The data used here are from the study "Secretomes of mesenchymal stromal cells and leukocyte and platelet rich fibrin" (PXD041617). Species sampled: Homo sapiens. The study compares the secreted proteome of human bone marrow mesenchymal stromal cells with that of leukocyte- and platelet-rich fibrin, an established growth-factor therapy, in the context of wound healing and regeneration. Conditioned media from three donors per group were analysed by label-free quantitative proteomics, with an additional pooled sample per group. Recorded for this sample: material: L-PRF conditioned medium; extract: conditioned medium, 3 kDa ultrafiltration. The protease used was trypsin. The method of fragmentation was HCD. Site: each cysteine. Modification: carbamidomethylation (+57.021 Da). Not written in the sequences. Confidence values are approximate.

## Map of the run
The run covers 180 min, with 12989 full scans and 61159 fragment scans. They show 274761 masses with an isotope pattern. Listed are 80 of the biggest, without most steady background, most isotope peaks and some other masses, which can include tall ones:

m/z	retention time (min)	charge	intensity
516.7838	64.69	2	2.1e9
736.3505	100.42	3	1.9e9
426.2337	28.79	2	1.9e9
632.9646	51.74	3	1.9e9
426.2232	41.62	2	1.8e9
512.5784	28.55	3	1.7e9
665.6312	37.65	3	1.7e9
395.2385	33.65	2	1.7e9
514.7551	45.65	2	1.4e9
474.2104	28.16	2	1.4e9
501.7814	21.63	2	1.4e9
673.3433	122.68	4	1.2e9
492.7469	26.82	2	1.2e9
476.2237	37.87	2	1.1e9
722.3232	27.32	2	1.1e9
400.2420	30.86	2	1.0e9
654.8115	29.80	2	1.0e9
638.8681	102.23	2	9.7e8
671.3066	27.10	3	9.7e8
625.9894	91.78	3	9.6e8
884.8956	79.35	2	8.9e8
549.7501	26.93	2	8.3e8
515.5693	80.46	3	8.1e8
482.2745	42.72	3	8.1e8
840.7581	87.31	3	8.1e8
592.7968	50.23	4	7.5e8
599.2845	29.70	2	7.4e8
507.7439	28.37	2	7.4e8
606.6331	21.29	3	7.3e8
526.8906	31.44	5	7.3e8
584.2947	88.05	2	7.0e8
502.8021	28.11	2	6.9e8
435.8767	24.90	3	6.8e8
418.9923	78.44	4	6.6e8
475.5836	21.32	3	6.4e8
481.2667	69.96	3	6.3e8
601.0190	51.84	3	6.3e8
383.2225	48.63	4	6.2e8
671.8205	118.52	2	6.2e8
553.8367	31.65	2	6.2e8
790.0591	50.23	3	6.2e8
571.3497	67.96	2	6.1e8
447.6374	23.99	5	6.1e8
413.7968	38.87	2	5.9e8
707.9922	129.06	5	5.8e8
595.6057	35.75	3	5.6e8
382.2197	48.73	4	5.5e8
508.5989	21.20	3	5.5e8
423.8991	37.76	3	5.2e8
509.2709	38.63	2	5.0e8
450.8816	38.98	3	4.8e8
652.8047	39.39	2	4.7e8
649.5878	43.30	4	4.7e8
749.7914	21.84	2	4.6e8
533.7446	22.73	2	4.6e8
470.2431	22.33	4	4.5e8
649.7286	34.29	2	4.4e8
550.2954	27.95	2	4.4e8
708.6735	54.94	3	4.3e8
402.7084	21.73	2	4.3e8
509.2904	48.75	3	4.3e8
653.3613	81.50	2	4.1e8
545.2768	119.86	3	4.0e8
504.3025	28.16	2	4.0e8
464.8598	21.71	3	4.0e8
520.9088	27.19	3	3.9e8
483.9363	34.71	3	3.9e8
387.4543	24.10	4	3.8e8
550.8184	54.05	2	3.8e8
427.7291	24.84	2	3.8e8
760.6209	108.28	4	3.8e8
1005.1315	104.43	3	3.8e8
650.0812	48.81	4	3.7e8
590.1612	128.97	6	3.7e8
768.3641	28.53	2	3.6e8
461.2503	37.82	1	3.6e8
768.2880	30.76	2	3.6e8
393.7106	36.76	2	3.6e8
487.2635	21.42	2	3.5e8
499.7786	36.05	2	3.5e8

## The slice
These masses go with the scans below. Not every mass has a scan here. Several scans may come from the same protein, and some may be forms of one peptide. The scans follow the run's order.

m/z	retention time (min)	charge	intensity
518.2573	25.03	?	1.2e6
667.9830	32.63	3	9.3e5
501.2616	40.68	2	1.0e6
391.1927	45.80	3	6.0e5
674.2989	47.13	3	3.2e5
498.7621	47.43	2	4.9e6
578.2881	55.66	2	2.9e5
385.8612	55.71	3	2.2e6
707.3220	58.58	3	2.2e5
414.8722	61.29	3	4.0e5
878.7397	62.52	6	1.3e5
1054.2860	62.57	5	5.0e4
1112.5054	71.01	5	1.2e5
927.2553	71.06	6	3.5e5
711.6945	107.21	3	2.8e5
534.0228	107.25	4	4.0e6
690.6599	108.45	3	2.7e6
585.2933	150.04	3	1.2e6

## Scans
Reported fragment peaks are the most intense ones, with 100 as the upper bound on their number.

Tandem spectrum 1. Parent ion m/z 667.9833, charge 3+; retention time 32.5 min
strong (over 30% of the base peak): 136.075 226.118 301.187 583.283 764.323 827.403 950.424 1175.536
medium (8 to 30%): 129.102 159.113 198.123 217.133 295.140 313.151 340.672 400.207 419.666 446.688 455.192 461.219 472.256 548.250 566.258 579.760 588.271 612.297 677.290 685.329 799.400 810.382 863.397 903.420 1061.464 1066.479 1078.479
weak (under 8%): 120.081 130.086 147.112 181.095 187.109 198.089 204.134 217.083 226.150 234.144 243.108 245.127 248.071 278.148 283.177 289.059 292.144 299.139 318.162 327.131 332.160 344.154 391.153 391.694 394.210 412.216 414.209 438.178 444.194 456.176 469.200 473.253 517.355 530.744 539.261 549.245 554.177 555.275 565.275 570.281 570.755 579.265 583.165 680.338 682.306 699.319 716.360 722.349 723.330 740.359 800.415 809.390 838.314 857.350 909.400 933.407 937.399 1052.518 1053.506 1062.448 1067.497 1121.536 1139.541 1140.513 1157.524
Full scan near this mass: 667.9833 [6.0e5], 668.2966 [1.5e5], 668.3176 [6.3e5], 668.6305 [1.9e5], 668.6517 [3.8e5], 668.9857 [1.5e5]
Best hit: KPDNQPFPQSVSESCPGK
Certainty: 99%
Source protein: Histidine-rich glycoprotein (HRG, P04196)
Fragment annotation: [(120.081, "imm. F"), (129.102, "y1-H2O+"), (130.086, "y1-NH3+"), (147.112, "y1+"), (187.109, "y2-NH3+"), (198.123, "internal QP-CO"), (204.134, "y2+"), (217.083, "internal SE"), (217.133, "internal PF-CO"), (226.118, "internal QP"), (243.108, "internal NQ"), (245.127, "internal PF"), (248.071, "internal SC"), (283.177, "y3-H2O+"), (292.144, "b5++"), (295.140, "internal PQS-H2O"), (301.187, "y3+"), (313.151, "internal PQS"), (327.131, "internal PDN"), (332.160, "b6-NH3++"), (340.672, "b6++"), (412.216, "internal PQSV"), (414.209, "b7++"), (444.194, "y4-NH3+"), (455.192, "internal PDNQ"), (461.219, "y4+"), (530.744, "y10-H2O++"), (548.250, "y5+"), (565.275, "b5-H2O+"), (566.258, "b5-NH3+"), (570.281, "b10++"), (579.265, "y11-H2O++"), (579.760, "y11-NH3++"), (583.283, "b5+"), (588.271, "y11++"), (677.290, "y6+"), (680.338, "b6+"), (764.323, "y7+"), (809.390, "b7-H2O+"), (810.382, "b7-NH3+"), (827.403, "b7+"), (863.397, "y8+"), (933.407, "y9-NH3+"), (950.424, "y9+"), (1052.518, "b9+"), (1061.464, "y10-NH3+"), (1078.479, "y10+"), (1121.536, "b10-H2O+"), (1139.541, "b10+"), (1157.524, "y11-H2O+"), (1175.536, "y11+")]

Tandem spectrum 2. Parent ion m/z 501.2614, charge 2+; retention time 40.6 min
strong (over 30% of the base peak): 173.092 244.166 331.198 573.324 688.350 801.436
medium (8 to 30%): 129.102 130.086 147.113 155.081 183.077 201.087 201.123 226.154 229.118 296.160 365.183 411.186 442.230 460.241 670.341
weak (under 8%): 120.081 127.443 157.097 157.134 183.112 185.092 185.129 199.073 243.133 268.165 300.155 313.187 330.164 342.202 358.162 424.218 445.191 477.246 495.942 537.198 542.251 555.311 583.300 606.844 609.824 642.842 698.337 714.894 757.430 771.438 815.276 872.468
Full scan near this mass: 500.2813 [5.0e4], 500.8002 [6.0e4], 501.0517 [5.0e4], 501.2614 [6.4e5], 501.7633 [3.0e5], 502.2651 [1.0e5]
Best hit: EALDLESPK
Certainty: 99%
Source protein: Histidine-rich glycoprotein (HRG, P04196)
Fragment annotation: [(129.102, "y1-H2O+"), (130.086, "y1-NH3+"), (147.113, "y1+"), (157.097, "internal SP-CO"), (157.134, "internal AL-CO"), (173.092, "a2+"), (183.077, "b2-H2O+"), (185.092, "internal SP"), (185.129, "internal AL"), (201.087, "b2+"), (201.123, "internal LD-CO"), (226.154, "y2-H2O+"), (229.118, "internal LD"), (243.133, "internal LE"), (244.166, "y2+"), (296.160, "b3-H2O+"), (300.155, "internal ALD"), (313.187, "y3-H2O+"), (330.164, "internal LES"), (331.198, "y3+"), (342.202, "internal LDL"), (358.162, "internal DLE"), (411.186, "b4-H2O+"), (442.230, "y4-H2O+"), (445.191, "internal DLES"), (460.241, "y4+"), (555.311, "y5-H2O+"), (573.324, "y5+"), (670.341, "y6-H2O+"), (688.350, "y6+"), (801.436, "y7+"), (872.468, "y8+")]

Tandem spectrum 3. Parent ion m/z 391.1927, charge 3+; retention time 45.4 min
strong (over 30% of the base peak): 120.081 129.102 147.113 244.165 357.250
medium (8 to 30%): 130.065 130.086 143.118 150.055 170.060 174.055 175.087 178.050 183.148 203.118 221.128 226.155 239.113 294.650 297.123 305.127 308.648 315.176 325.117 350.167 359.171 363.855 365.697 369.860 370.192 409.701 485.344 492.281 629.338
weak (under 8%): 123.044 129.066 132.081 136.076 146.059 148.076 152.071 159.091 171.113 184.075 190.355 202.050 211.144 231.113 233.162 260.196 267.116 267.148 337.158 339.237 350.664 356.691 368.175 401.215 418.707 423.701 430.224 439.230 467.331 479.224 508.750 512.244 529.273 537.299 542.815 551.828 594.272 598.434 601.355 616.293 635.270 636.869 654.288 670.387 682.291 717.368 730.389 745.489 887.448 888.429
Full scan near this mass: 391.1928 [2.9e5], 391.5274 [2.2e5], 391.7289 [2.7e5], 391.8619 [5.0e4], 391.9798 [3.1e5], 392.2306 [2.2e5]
Best hit: M[Oxidation]FFTHTFPK
Certainty: 99%
Source protein: Histidine-rich glycoprotein (HRG, P04196)
Fragment annotation: [(120.081, "imm. F"), (129.102, "y1-H2O+"), (130.086, "y1-NH3+"), (147.113, "y1+"), (226.155, "y2-H2O+"), (231.113, "b2-CH4SO+"), (244.165, "y2+"), (267.116, "a2+"), (315.176, "y5++"), (356.691, "y6-H2O++"), (365.697, "y6++"), (369.860, "precursor-CH4SO+++"), (370.192, "precursor-CH4SO+++ isotope"), (430.224, "y7-H2O++"), (439.230, "y7++"), (492.281, "y4+"), (629.338, "y5+"), (730.389, "y6+")]

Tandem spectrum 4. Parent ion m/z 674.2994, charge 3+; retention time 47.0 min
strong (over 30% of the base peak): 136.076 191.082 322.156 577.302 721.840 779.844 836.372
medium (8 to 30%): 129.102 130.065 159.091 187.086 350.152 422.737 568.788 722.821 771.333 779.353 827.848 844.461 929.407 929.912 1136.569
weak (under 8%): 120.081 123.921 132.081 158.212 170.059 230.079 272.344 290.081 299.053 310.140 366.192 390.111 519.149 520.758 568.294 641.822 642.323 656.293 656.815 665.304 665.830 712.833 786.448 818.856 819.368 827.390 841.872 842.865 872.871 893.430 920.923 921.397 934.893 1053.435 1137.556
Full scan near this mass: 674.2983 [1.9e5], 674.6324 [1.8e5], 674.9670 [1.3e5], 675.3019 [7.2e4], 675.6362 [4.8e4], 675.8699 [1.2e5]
Best hit: YWNDCEPPDSRRPSEI
Certainty: 90%
Source protein: Histidine-rich glycoprotein (HRG, P04196)
Fragment annotation: [(136.076, "imm. Y"), (159.091, "imm. W"), (230.079, "internal ND"), (290.081, "internal CE"), (310.140, "internal PPD"), (322.156, "a2+"), (350.152, "b2+"), (390.111, "internal NDC"), (422.737, "y7++"), (519.149, "internal NDCE"), (568.294, "y10-H2O++"), (568.788, "y10-NH3++"), (577.302, "y10++"), (641.822, "y11++"), (642.323, "y11++ isotope"), (712.833, "y12-H2O++"), (721.840, "y12++"), (779.353, "y13++"), (836.372, "y14++"), (844.461, "y7+"), (929.407, "y15++"), (929.912, "y15++ isotope"), (1136.569, "y10-NH3+")]

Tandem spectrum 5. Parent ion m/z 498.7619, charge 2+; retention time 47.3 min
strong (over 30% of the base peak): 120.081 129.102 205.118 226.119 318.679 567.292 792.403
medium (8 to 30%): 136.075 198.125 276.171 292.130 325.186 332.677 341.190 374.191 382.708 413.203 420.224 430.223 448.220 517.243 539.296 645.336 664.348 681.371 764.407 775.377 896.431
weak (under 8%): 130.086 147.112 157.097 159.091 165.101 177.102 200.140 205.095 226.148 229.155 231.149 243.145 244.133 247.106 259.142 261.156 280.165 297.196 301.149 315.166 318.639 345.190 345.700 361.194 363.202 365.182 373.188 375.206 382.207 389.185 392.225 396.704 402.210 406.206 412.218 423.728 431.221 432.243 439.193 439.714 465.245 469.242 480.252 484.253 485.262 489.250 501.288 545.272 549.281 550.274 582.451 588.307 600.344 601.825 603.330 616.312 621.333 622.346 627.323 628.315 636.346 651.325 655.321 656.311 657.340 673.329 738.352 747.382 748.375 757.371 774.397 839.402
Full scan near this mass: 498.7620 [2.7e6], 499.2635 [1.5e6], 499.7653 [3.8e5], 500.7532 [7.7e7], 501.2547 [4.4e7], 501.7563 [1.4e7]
Best hit: FKSGFPQVS
Certainty: 98%
Source protein: Histidine-rich glycoprotein (HRG, P04196)
Fragment annotation: [(120.081, "imm. F"), (205.118, "y2+"), (259.142, "b2-NH3+"), (276.171, "b2+"), (292.130, "internal SGF"), (315.166, "y3-H2O+"), (325.186, "internal PQV"), (332.677, "b6++"), (345.190, "b3-H2O+"), (363.202, "b3+"), (373.188, "internal FPQ"), (396.704, "b7++"), (402.210, "b4-H2O+"), (412.218, "y4-H2O+"), (413.203, "y4-NH3+"), (420.224, "b4+"), (539.296, "a5+"), (549.281, "b5-H2O+"), (567.292, "b5+"), (616.312, "y6-H2O+"), (636.346, "a6+"), (664.348, "b6+"), (764.407, "a7+"), (774.397, "b7-H2O+"), (775.377, "b7-NH3+"), (792.403, "b7+")]

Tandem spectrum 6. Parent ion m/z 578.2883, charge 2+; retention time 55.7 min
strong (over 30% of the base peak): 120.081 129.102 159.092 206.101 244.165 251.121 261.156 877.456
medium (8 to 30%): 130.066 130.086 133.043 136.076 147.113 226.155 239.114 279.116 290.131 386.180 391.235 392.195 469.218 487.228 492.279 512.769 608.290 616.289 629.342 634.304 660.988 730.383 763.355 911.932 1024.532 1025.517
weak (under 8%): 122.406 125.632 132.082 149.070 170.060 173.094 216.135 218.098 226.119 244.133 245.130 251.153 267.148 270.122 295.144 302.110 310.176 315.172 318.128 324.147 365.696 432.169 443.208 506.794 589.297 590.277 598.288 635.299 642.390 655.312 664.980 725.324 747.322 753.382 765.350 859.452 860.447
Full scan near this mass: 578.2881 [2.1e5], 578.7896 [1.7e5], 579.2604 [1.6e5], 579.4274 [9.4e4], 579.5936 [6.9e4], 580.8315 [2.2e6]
Against scan 3, the neutral mass is about 15.99 Da lighter. Shared peaks include scan 3's y1+, y2+, y4+, y5+, y5++, y6+ and y6++.
Best hit: MFFTHTFPK
Certainty: 99%
Source protein: Histidine-rich glycoprotein (HRG, P04196)
Fragment annotation: [(120.081, "imm. F"), (129.102, "y1-H2O+"), (130.086, "y1-NH3+"), (147.113, "y1+"), (226.155, "y2-H2O+"), (239.114, "internal TH"), (244.165, "y2+"), (245.130, "internal FP"), (251.121, "a2+"), (267.148, "internal FF-CO"), (279.116, "b2+"), (295.144, "internal FF"), (315.172, "y5++"), (365.696, "y6++"), (386.180, "internal FTH"), (391.235, "y3+"), (487.228, "internal FTHT"), (492.279, "y4+"), (512.769, "y8++"), (629.342, "y5+"), (730.383, "y6+"), (747.322, "b6-H2O+"), (765.350, "b6+"), (859.452, "y7-H2O+"), (860.447, "y7-NH3+"), (877.456, "y7+"), (1024.532, "y8+")]

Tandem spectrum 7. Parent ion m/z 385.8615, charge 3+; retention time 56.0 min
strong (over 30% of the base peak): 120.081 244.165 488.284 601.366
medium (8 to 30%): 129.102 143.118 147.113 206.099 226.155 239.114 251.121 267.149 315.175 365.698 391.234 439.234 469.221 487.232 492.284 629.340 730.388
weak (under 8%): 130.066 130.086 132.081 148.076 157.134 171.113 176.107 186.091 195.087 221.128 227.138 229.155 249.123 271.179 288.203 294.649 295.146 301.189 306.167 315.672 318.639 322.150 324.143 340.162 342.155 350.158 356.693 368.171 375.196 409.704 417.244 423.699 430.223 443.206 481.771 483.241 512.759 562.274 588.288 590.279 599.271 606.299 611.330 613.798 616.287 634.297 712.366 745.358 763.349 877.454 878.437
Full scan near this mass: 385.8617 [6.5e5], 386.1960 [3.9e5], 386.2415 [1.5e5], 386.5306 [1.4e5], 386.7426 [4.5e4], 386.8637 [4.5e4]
The same neutral mass as scan 6, at another charge and at about the same time. Recurring here: scan 6's y2+, y3+, y4+, y5+, y5++, y6+, y6++ and y7+.
Best hit: MFFTHTFPK
Certainty: 99%
Source protein: Histidine-rich glycoprotein (HRG, P04196)
Fragment annotation: [(120.081, "imm. F"), (129.102, "y1-H2O+"), (130.086, "y1-NH3+"), (147.113, "y1+"), (221.128, "internal FT-CO"), (226.155, "y2-H2O+"), (227.138, "y2-NH3+"), (239.114, "internal TH"), (244.165, "y2+"), (249.123, "internal FT"), (251.121, "a2+"), (267.149, "internal FF-CO"), (295.146, "internal FF"), (306.167, "y5-H2O++"), (315.175, "y5++"), (322.150, "internal THT-H2O"), (340.162, "internal THT"), (356.693, "y6-H2O++"), (365.698, "y6++"), (391.234, "y3+"), (430.223, "y7-H2O++"), (439.234, "y7++"), (487.232, "internal FTHT"), (492.284, "y4+"), (611.330, "y5-H2O+"), (629.340, "y5+"), (730.388, "y6+"), (877.454, "y7+")]

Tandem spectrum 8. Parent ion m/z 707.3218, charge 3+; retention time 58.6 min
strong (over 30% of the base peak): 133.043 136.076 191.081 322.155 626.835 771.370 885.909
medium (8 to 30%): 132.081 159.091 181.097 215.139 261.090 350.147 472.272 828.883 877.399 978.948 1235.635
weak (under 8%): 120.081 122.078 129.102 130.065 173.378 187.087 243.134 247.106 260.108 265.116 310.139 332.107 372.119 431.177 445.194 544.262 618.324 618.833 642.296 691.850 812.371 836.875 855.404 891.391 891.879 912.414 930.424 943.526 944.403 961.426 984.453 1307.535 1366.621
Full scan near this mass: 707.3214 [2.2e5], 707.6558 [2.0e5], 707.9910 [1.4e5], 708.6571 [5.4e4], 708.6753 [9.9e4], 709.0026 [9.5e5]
Compared with scan 4, this peptide measures about 99.07 Da heavier. Recurring here: scan 4's b2+. Moved by the same mass, divided by the ion's charge: that scan's y7+ to 943.526 (y8+ here), y7++ to 472.272 (y8++ here), y10++ to 626.835 (y11++ here), y12++ to 771.370 (y13++ here), y13++ to 828.883 (y14++ here).
Best hit: YWNDCEPPDSRRPSEIV
Certainty: 90%
Source protein: Histidine-rich glycoprotein (HRG, P04196)
Fragment annotation: [(133.043, "imm. C(cam)"), (136.076, "imm. Y"), (159.091, "imm. W"), (215.139, "internal EI-CO"), (243.134, "internal EI"), (310.139, "internal PPD"), (322.155, "a2+"), (350.147, "b2+"), (472.272, "y8++"), (618.324, "y11-NH3++"), (626.835, "y11++"), (771.370, "y13++"), (828.883, "y14++"), (877.399, "y15-NH3++"), (885.909, "y15++"), (943.526, "y8+"), (978.948, "y16++"), (1235.635, "y11-NH3+")]

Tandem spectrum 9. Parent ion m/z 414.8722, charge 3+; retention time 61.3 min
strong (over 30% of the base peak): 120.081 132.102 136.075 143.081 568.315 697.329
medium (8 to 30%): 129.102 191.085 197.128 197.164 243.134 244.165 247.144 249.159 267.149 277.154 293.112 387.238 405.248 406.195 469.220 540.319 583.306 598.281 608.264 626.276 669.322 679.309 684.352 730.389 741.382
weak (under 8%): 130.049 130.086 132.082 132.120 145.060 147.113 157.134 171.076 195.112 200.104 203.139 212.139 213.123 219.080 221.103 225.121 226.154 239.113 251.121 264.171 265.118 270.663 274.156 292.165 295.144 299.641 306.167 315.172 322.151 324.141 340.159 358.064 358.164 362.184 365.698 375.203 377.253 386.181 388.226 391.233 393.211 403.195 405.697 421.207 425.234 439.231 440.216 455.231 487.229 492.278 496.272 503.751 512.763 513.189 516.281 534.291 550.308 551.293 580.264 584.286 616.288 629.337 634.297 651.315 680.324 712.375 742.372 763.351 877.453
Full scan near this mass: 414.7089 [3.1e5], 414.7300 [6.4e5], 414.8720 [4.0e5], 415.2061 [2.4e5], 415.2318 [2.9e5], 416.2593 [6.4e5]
Relative to scan 7, the neutral mass is about 87.03 Da heavier. Shared peaks include that scan's y3+, y4+, y5+, y5++, y6+, y6++, y7+ and y7++.
Best hit: SMFFTHTFPK
Certainty: 99%
Source protein: Histidine-rich glycoprotein (HRG, P04196)
Fragment annotation: [(120.081, "imm. F"), (129.102, "y1-H2O+"), (130.086, "y1-NH3+"), (147.113, "y1+"), (191.085, "a2+"), (219.080, "b2+"), (226.154, "y2-H2O+"), (244.165, "y2+"), (306.167, "y5-H2O++"), (315.172, "y5++"), (365.698, "y6++"), (391.233, "y3+"), (439.231, "y7++"), (492.278, "y4+"), (512.763, "y8++"), (629.337, "y5+"), (712.375, "y6-H2O+"), (730.389, "y6+"), (877.453, "y7+")]

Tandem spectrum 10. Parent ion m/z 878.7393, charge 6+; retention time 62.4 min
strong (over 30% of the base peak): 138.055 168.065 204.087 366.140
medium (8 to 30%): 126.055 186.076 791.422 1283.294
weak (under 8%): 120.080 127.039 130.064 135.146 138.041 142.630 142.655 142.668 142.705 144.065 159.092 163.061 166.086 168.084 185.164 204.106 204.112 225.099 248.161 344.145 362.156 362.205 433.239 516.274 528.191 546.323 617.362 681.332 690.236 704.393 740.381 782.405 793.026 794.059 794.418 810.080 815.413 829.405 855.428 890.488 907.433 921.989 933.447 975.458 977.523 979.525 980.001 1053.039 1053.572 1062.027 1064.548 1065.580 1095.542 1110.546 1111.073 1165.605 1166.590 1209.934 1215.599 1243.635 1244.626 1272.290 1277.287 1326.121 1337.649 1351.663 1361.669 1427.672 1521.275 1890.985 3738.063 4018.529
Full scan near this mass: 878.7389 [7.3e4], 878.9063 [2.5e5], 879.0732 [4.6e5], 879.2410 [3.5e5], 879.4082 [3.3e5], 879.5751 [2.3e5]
Best hit: VIATRHSHESQDLRVIDFN[Glycan:HexNAc4Hex5]CTTSSVSSALANTK
Certainty: 90%
Source protein: Histidine-rich glycoprotein (HRG, P04196)
Fragment annotation: [(120.080, "imm. F"), (138.055, "HexNAc fragment oxonium"), (144.065, "HexNAc fragment oxonium"), (168.065, "HexNAc-2H2O oxonium"), (185.164, "a2+"), (186.076, "HexNAc-H2O oxonium"), (204.087, "HexNAc oxonium"), (225.099, "internal HS"), (248.161, "y2+"), (344.145, "internal HSH-H2O"), (362.156, "internal HSH"), (362.205, "y3+"), (366.140, "HexHexNAc oxonium"), (433.239, "y4+"), (516.274, "b9++"), (528.191, "Hex2HexNAc oxonium"), (546.323, "y5+"), (617.362, "y6+"), (681.332, "b12++"), (704.393, "y7+"), (740.381, "b19+++"), (791.422, "y8+"), (890.488, "y9+"), (921.989, "b16++"), (977.523, "y10+"), (979.525, "b17++"), (1053.039, "b18++"), (1064.548, "y11+"), (1165.605, "y12+"), (1215.599, "Y0+++"), (1283.294, "Y1+++"), (1326.121, "b23-NH3++"), (1361.669, "b12+"), (1427.672, "b25++")]

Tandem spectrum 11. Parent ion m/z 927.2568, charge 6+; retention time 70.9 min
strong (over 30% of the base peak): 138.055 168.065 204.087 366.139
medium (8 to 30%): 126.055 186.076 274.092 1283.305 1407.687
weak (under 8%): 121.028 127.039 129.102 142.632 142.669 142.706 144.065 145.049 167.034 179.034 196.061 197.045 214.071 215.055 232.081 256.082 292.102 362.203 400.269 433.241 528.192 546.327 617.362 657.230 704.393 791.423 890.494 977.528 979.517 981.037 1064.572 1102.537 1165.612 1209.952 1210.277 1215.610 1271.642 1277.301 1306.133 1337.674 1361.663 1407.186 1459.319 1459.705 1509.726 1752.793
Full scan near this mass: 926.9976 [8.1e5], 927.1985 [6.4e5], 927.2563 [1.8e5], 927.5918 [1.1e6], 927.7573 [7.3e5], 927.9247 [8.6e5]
Best hit: VIATRHSHESQDLRVIDFN[Glycan:HexNAc4Hex5NeuAc1]CTTSSVSSALANTK
Certainty: 90%
Source protein: Histidine-rich glycoprotein (HRG, P04196)
Fragment annotation: [(129.102, "y1-H2O+"), (138.055, "HexNAc fragment oxonium"), (144.065, "HexNAc fragment oxonium"), (168.065, "HexNAc-2H2O oxonium"), (186.076, "HexNAc-H2O oxonium"), (204.087, "HexNAc oxonium"), (274.092, "NeuAc-H2O oxonium"), (292.102, "NeuAc oxonium"), (362.203, "y3+"), (366.139, "HexHexNAc oxonium"), (433.241, "y4+"), (528.192, "Hex2HexNAc oxonium"), (546.327, "y5+"), (617.362, "y6+"), (657.230, "HexHexNAcNeuAc oxonium"), (704.393, "y7+"), (791.423, "y8+"), (890.494, "y9+"), (977.528, "y10+"), (979.517, "b17++"), (1064.572, "y11+"), (1165.612, "y12+"), (1215.610, "Y0+++"), (1283.305, "Y1+++"), (1361.663, "b12+")]

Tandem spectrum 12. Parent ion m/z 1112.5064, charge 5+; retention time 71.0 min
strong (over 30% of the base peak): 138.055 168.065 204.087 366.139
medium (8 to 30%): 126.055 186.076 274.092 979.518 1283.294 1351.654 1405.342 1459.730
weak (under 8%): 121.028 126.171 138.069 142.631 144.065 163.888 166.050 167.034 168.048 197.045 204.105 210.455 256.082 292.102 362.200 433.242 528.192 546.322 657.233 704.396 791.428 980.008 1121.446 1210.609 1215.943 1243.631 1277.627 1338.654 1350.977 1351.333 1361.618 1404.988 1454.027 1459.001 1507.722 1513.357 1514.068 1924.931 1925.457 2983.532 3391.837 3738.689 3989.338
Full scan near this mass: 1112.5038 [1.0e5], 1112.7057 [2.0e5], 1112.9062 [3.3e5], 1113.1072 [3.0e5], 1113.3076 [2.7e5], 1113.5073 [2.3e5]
Best hit: unknown

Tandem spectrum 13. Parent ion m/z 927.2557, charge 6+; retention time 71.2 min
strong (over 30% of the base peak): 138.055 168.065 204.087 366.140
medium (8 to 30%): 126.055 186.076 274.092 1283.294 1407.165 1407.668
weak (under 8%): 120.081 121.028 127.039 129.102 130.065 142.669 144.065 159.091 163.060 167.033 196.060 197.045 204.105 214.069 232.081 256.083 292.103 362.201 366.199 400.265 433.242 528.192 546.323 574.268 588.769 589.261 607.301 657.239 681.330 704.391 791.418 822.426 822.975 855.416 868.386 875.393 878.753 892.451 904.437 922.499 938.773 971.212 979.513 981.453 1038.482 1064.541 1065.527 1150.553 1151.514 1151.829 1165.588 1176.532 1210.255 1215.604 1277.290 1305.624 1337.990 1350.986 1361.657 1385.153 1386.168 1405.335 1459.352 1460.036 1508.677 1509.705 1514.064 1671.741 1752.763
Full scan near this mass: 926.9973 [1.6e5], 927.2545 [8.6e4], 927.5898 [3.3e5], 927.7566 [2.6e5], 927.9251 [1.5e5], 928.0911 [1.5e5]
Best hit: VIATRHSHESQDLRVIDFN[Glycan:HexNAc4Hex5NeuAc1]CTTSSVSSALANTK
Certainty: 90%
Source protein: Histidine-rich glycoprotein (HRG, P04196)
Fragment annotation: [(120.081, "imm. F"), (129.102, "y1-H2O+"), (138.055, "HexNAc fragment oxonium"), (144.065, "HexNAc fragment oxonium"), (168.065, "HexNAc-2H2O oxonium"), (186.076, "HexNAc-H2O oxonium"), (204.087, "HexNAc oxonium"), (274.092, "NeuAc-H2O oxonium"), (292.103, "NeuAc oxonium"), (362.201, "y3+"), (366.140, "HexHexNAc oxonium"), (433.242, "y4+"), (528.192, "Hex2HexNAc oxonium"), (546.323, "y5+"), (657.239, "HexHexNAcNeuAc oxonium"), (681.330, "b12++"), (704.391, "y7+"), (791.418, "y8+"), (979.513, "b17++"), (1064.541, "y11+"), (1165.588, "y12+"), (1215.604, "Y0+++"), (1283.294, "Y1+++"), (1350.986, "Y2+++"), (1361.657, "b12+")]

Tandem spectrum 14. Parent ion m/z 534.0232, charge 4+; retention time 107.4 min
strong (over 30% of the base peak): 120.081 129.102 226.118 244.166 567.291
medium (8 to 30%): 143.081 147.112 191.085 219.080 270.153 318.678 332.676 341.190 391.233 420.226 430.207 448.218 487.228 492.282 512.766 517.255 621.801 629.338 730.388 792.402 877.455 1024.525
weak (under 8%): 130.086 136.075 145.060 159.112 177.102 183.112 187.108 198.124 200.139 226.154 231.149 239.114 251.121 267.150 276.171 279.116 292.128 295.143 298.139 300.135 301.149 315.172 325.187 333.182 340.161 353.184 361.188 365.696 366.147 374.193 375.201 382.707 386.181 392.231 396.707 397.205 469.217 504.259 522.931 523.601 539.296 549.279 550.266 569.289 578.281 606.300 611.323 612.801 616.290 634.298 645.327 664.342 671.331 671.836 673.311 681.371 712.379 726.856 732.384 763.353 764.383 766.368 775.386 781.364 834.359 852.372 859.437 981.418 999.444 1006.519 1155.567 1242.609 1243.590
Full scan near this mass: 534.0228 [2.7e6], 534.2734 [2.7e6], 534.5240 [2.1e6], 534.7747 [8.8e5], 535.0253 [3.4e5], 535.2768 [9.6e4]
Against scan 9, the neutral mass is about 890.47 Da heavier. Recurring here: that scan's y3+, y4+, y5+, y5++, y6+, y6++, y7+ and y8++.
Best hit: FKSGFPQVSMFFTHTFPK
Certainty: 99%
Source protein: Histidine-rich glycoprotein (HRG, P04196)
Fragment annotation: [(120.081, "imm. F"), (129.102, "y1-H2O+"), (130.086, "y1-NH3+"), (145.060, "internal SG"), (147.112, "y1+"), (159.112, "internal VS-CO"), (187.108, "internal VS"), (191.085, "internal SM-CO"), (198.124, "internal PQ-CO"), (219.080, "internal SM"), (226.118, "internal PQ"), (226.154, "y2-H2O+"), (239.114, "internal TH"), (244.166, "y2+"), (251.121, "internal MF-CO"), (267.150, "internal FF-CO"), (276.171, "b2+"), (279.116, "internal MF"), (292.128, "internal SGF"), (295.143, "internal FF"), (315.172, "y5++"), (325.187, "internal PQV"), (332.676, "b6++"), (340.161, "internal THT"), (365.696, "y6++"), (366.147, "internal SMF"), (386.181, "internal FTH"), (391.233, "y3+"), (392.231, "a4+"), (396.707, "b7++"), (420.226, "b4+"), (430.207, "internal GFPQ"), (487.228, "internal FTHT"), (492.282, "y4+"), (504.259, "y8-NH3++"), (512.766, "y8++"), (522.931, "y13+++"), (539.296, "a5+"), (549.279, "b5-H2O+"), (550.266, "b5-NH3+"), (567.291, "b5+"), (578.281, "y9++"), (611.323, "y5-H2O+"), (612.801, "y10-H2O++"), (621.801, "y10++"), (629.338, "y5+"), (664.342, "b6+"), (671.331, "y11++"), (671.836, "y11++ isotope"), (712.379, "y6-H2O+"), (726.856, "y12-NH3++"), (730.388, "y6+"), (775.386, "b7-NH3+"), (792.402, "b7+"), (859.437, "y7-H2O+"), (877.455, "y7+"), (1006.519, "y8-H2O+"), (1024.525, "y8+"), (1155.567, "y9+"), (1242.609, "y10+")]

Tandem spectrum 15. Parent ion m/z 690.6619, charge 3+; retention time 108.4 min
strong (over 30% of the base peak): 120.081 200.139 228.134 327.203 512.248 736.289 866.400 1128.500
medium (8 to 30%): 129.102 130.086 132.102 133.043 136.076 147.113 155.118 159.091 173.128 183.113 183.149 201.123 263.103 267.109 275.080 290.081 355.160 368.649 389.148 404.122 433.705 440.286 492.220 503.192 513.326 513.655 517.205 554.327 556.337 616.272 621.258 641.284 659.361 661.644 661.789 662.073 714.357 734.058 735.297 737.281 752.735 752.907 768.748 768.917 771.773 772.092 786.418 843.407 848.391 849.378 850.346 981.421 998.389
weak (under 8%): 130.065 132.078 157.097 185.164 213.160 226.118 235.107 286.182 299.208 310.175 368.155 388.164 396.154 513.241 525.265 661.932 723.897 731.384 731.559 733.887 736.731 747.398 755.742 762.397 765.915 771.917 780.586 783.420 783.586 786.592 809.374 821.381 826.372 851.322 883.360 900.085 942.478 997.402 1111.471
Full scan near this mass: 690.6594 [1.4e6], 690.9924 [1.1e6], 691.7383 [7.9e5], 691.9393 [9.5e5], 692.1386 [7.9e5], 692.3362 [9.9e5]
Best hit: NLVINCEVFDPQEHENI
Certainty: 99%
Source protein: Histidine-rich glycoprotein (HRG, P04196)
Fragment annotation: [(120.081, "imm. F"), (132.102, "y1+"), (133.043, "imm. C(cam)"), (185.164, "internal LV-CO"), (200.139, "a2+"), (213.160, "internal LV"), (226.118, "internal PQ"), (228.134, "b2+"), (235.107, "internal FD-CO"), (263.103, "internal FD"), (267.109, "internal EH"), (275.080, "internal NC"), (290.081, "internal CE"), (299.208, "a3+"), (310.175, "b3-NH3+"), (327.203, "b3+"), (355.160, "internal PQE"), (388.164, "internal INC"), (389.148, "internal CEV"), (396.154, "internal EHE"), (404.122, "internal NCE"), (433.705, "y7++"), (440.286, "b4+"), (492.220, "internal PQEH"), (503.192, "internal NCEV"), (512.248, "y4+"), (517.205, "internal INCE"), (554.327, "b5+"), (641.284, "y5+"), (714.357, "b6+"), (826.372, "b7-NH3+"), (843.407, "b7+"), (848.391, "b14++"), (849.378, "y7-NH3+"), (866.400, "y7+"), (942.478, "b8+"), (981.421, "y8+"), (1111.471, "y9-NH3+"), (1128.500, "y9+")]

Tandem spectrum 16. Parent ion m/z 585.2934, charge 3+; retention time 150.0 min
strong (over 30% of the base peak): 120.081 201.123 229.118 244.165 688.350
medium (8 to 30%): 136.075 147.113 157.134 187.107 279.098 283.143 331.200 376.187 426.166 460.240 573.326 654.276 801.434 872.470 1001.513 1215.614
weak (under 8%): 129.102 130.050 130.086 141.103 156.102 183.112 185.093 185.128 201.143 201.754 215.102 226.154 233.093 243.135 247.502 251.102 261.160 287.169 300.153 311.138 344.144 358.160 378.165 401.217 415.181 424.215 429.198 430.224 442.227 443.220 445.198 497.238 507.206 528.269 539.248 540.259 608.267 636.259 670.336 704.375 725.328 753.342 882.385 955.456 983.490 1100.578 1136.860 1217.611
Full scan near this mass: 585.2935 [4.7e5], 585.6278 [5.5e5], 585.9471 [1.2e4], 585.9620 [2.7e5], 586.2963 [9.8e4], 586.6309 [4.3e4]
Compared with scan 2, the neutral mass is about 752.35 Da heavier. The peaks in common include that scan's y1+, y2+, y3+, y4+, y5+, y6+, y7+ and y8+.
Best hit: DLFYDVEALDLESPK
Certainty: 90%
Source protein: Histidine-rich glycoprotein (HRG, P04196)
Fragment annotation: [(120.081, "imm. F"), (129.102, "y1-H2O+"), (130.086, "y1-NH3+"), (136.075, "imm. Y"), (147.113, "y1+"), (157.134, "internal AL-CO"), (185.093, "internal SP"), (185.128, "internal AL"), (187.107, "internal DV-CO"), (201.123, "a2+"), (215.102, "internal DV"), (226.154, "y2-H2O+"), (229.118, "b2+"), (243.135, "internal LE"), (244.165, "y2+"), (251.102, "internal YD-CO"), (261.160, "internal LF"), (279.098, "internal YD"), (283.143, "internal FY-CO"), (287.169, "y5++"), (300.153, "internal VEA"), (311.138, "internal FY"), (331.200, "y3+"), (344.144, "internal DVE"), (358.160, "internal DLE"), (376.187, "b3+"), (378.165, "internal YDV"), (401.217, "y7++"), (415.181, "internal DVEA"), (426.166, "internal FYD"), (429.198, "internal EALD"), (442.227, "y4-H2O+"), (443.220, "y4-NH3+"), (460.240, "y4+"), (507.206, "internal YDVE"), (539.248, "b4+"), (573.326, "y5+"), (636.259, "b5-H2O+"), (654.276, "b5+"), (670.336, "y6-H2O+"), (688.350, "y6+"), (753.342, "b6+"), (801.434, "y7+"), (872.470, "y8+"), (882.385, "b7+"), (983.490, "y9-H2O+"), (1001.513, "y9+"), (1100.578, "y10+"), (1215.614, "y11+")]

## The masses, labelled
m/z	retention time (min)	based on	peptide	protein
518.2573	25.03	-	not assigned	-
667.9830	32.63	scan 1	KPDNQPFPQSVSESCPGK	HRG
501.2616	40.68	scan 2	EALDLESPK	HRG
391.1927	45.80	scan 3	M[Oxidation]FFTHTFPK	HRG
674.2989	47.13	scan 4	YWNDCEPPDSRRPSEI	HRG
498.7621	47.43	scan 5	FKSGFPQVS	HRG
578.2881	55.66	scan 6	MFFTHTFPK	HRG
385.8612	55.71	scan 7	MFFTHTFPK	HRG
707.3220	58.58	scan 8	YWNDCEPPDSRRPSEIV	HRG
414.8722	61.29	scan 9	SMFFTHTFPK	HRG
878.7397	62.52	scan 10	VIATRHSHESQDLRVIDFN[Glycan:HexNAc4Hex5]CTTSSVSSALANTK	HRG
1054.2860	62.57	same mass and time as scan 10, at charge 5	VIATRHSHESQDLRVIDFN[Glycan:HexNAc4Hex5]CTTSSVSSALANTK	HRG
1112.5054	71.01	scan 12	not assigned	-
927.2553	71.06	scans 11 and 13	VIATRHSHESQDLRVIDFN[Glycan:HexNAc4Hex5NeuAc1]CTTSSVSSALANTK	HRG
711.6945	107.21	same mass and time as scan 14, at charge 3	FKSGFPQVSMFFTHTFPK	HRG
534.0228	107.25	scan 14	FKSGFPQVSMFFTHTFPK	HRG
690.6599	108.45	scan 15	NLVINCEVFDPQEHENI	HRG
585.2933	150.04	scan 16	DLFYDVEALDLESPK	HRG

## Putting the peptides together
- Scans 1, 2, 3, 4, 5, 6, 7, 8, 9, 10, 11, 13, 14, 15 and 16: 11 peptides of Histidine-rich glycoprotein (HRG, P04196). These scans cover residues 85-101, 107-139, 221-252 and 490-525 of its 525 residues.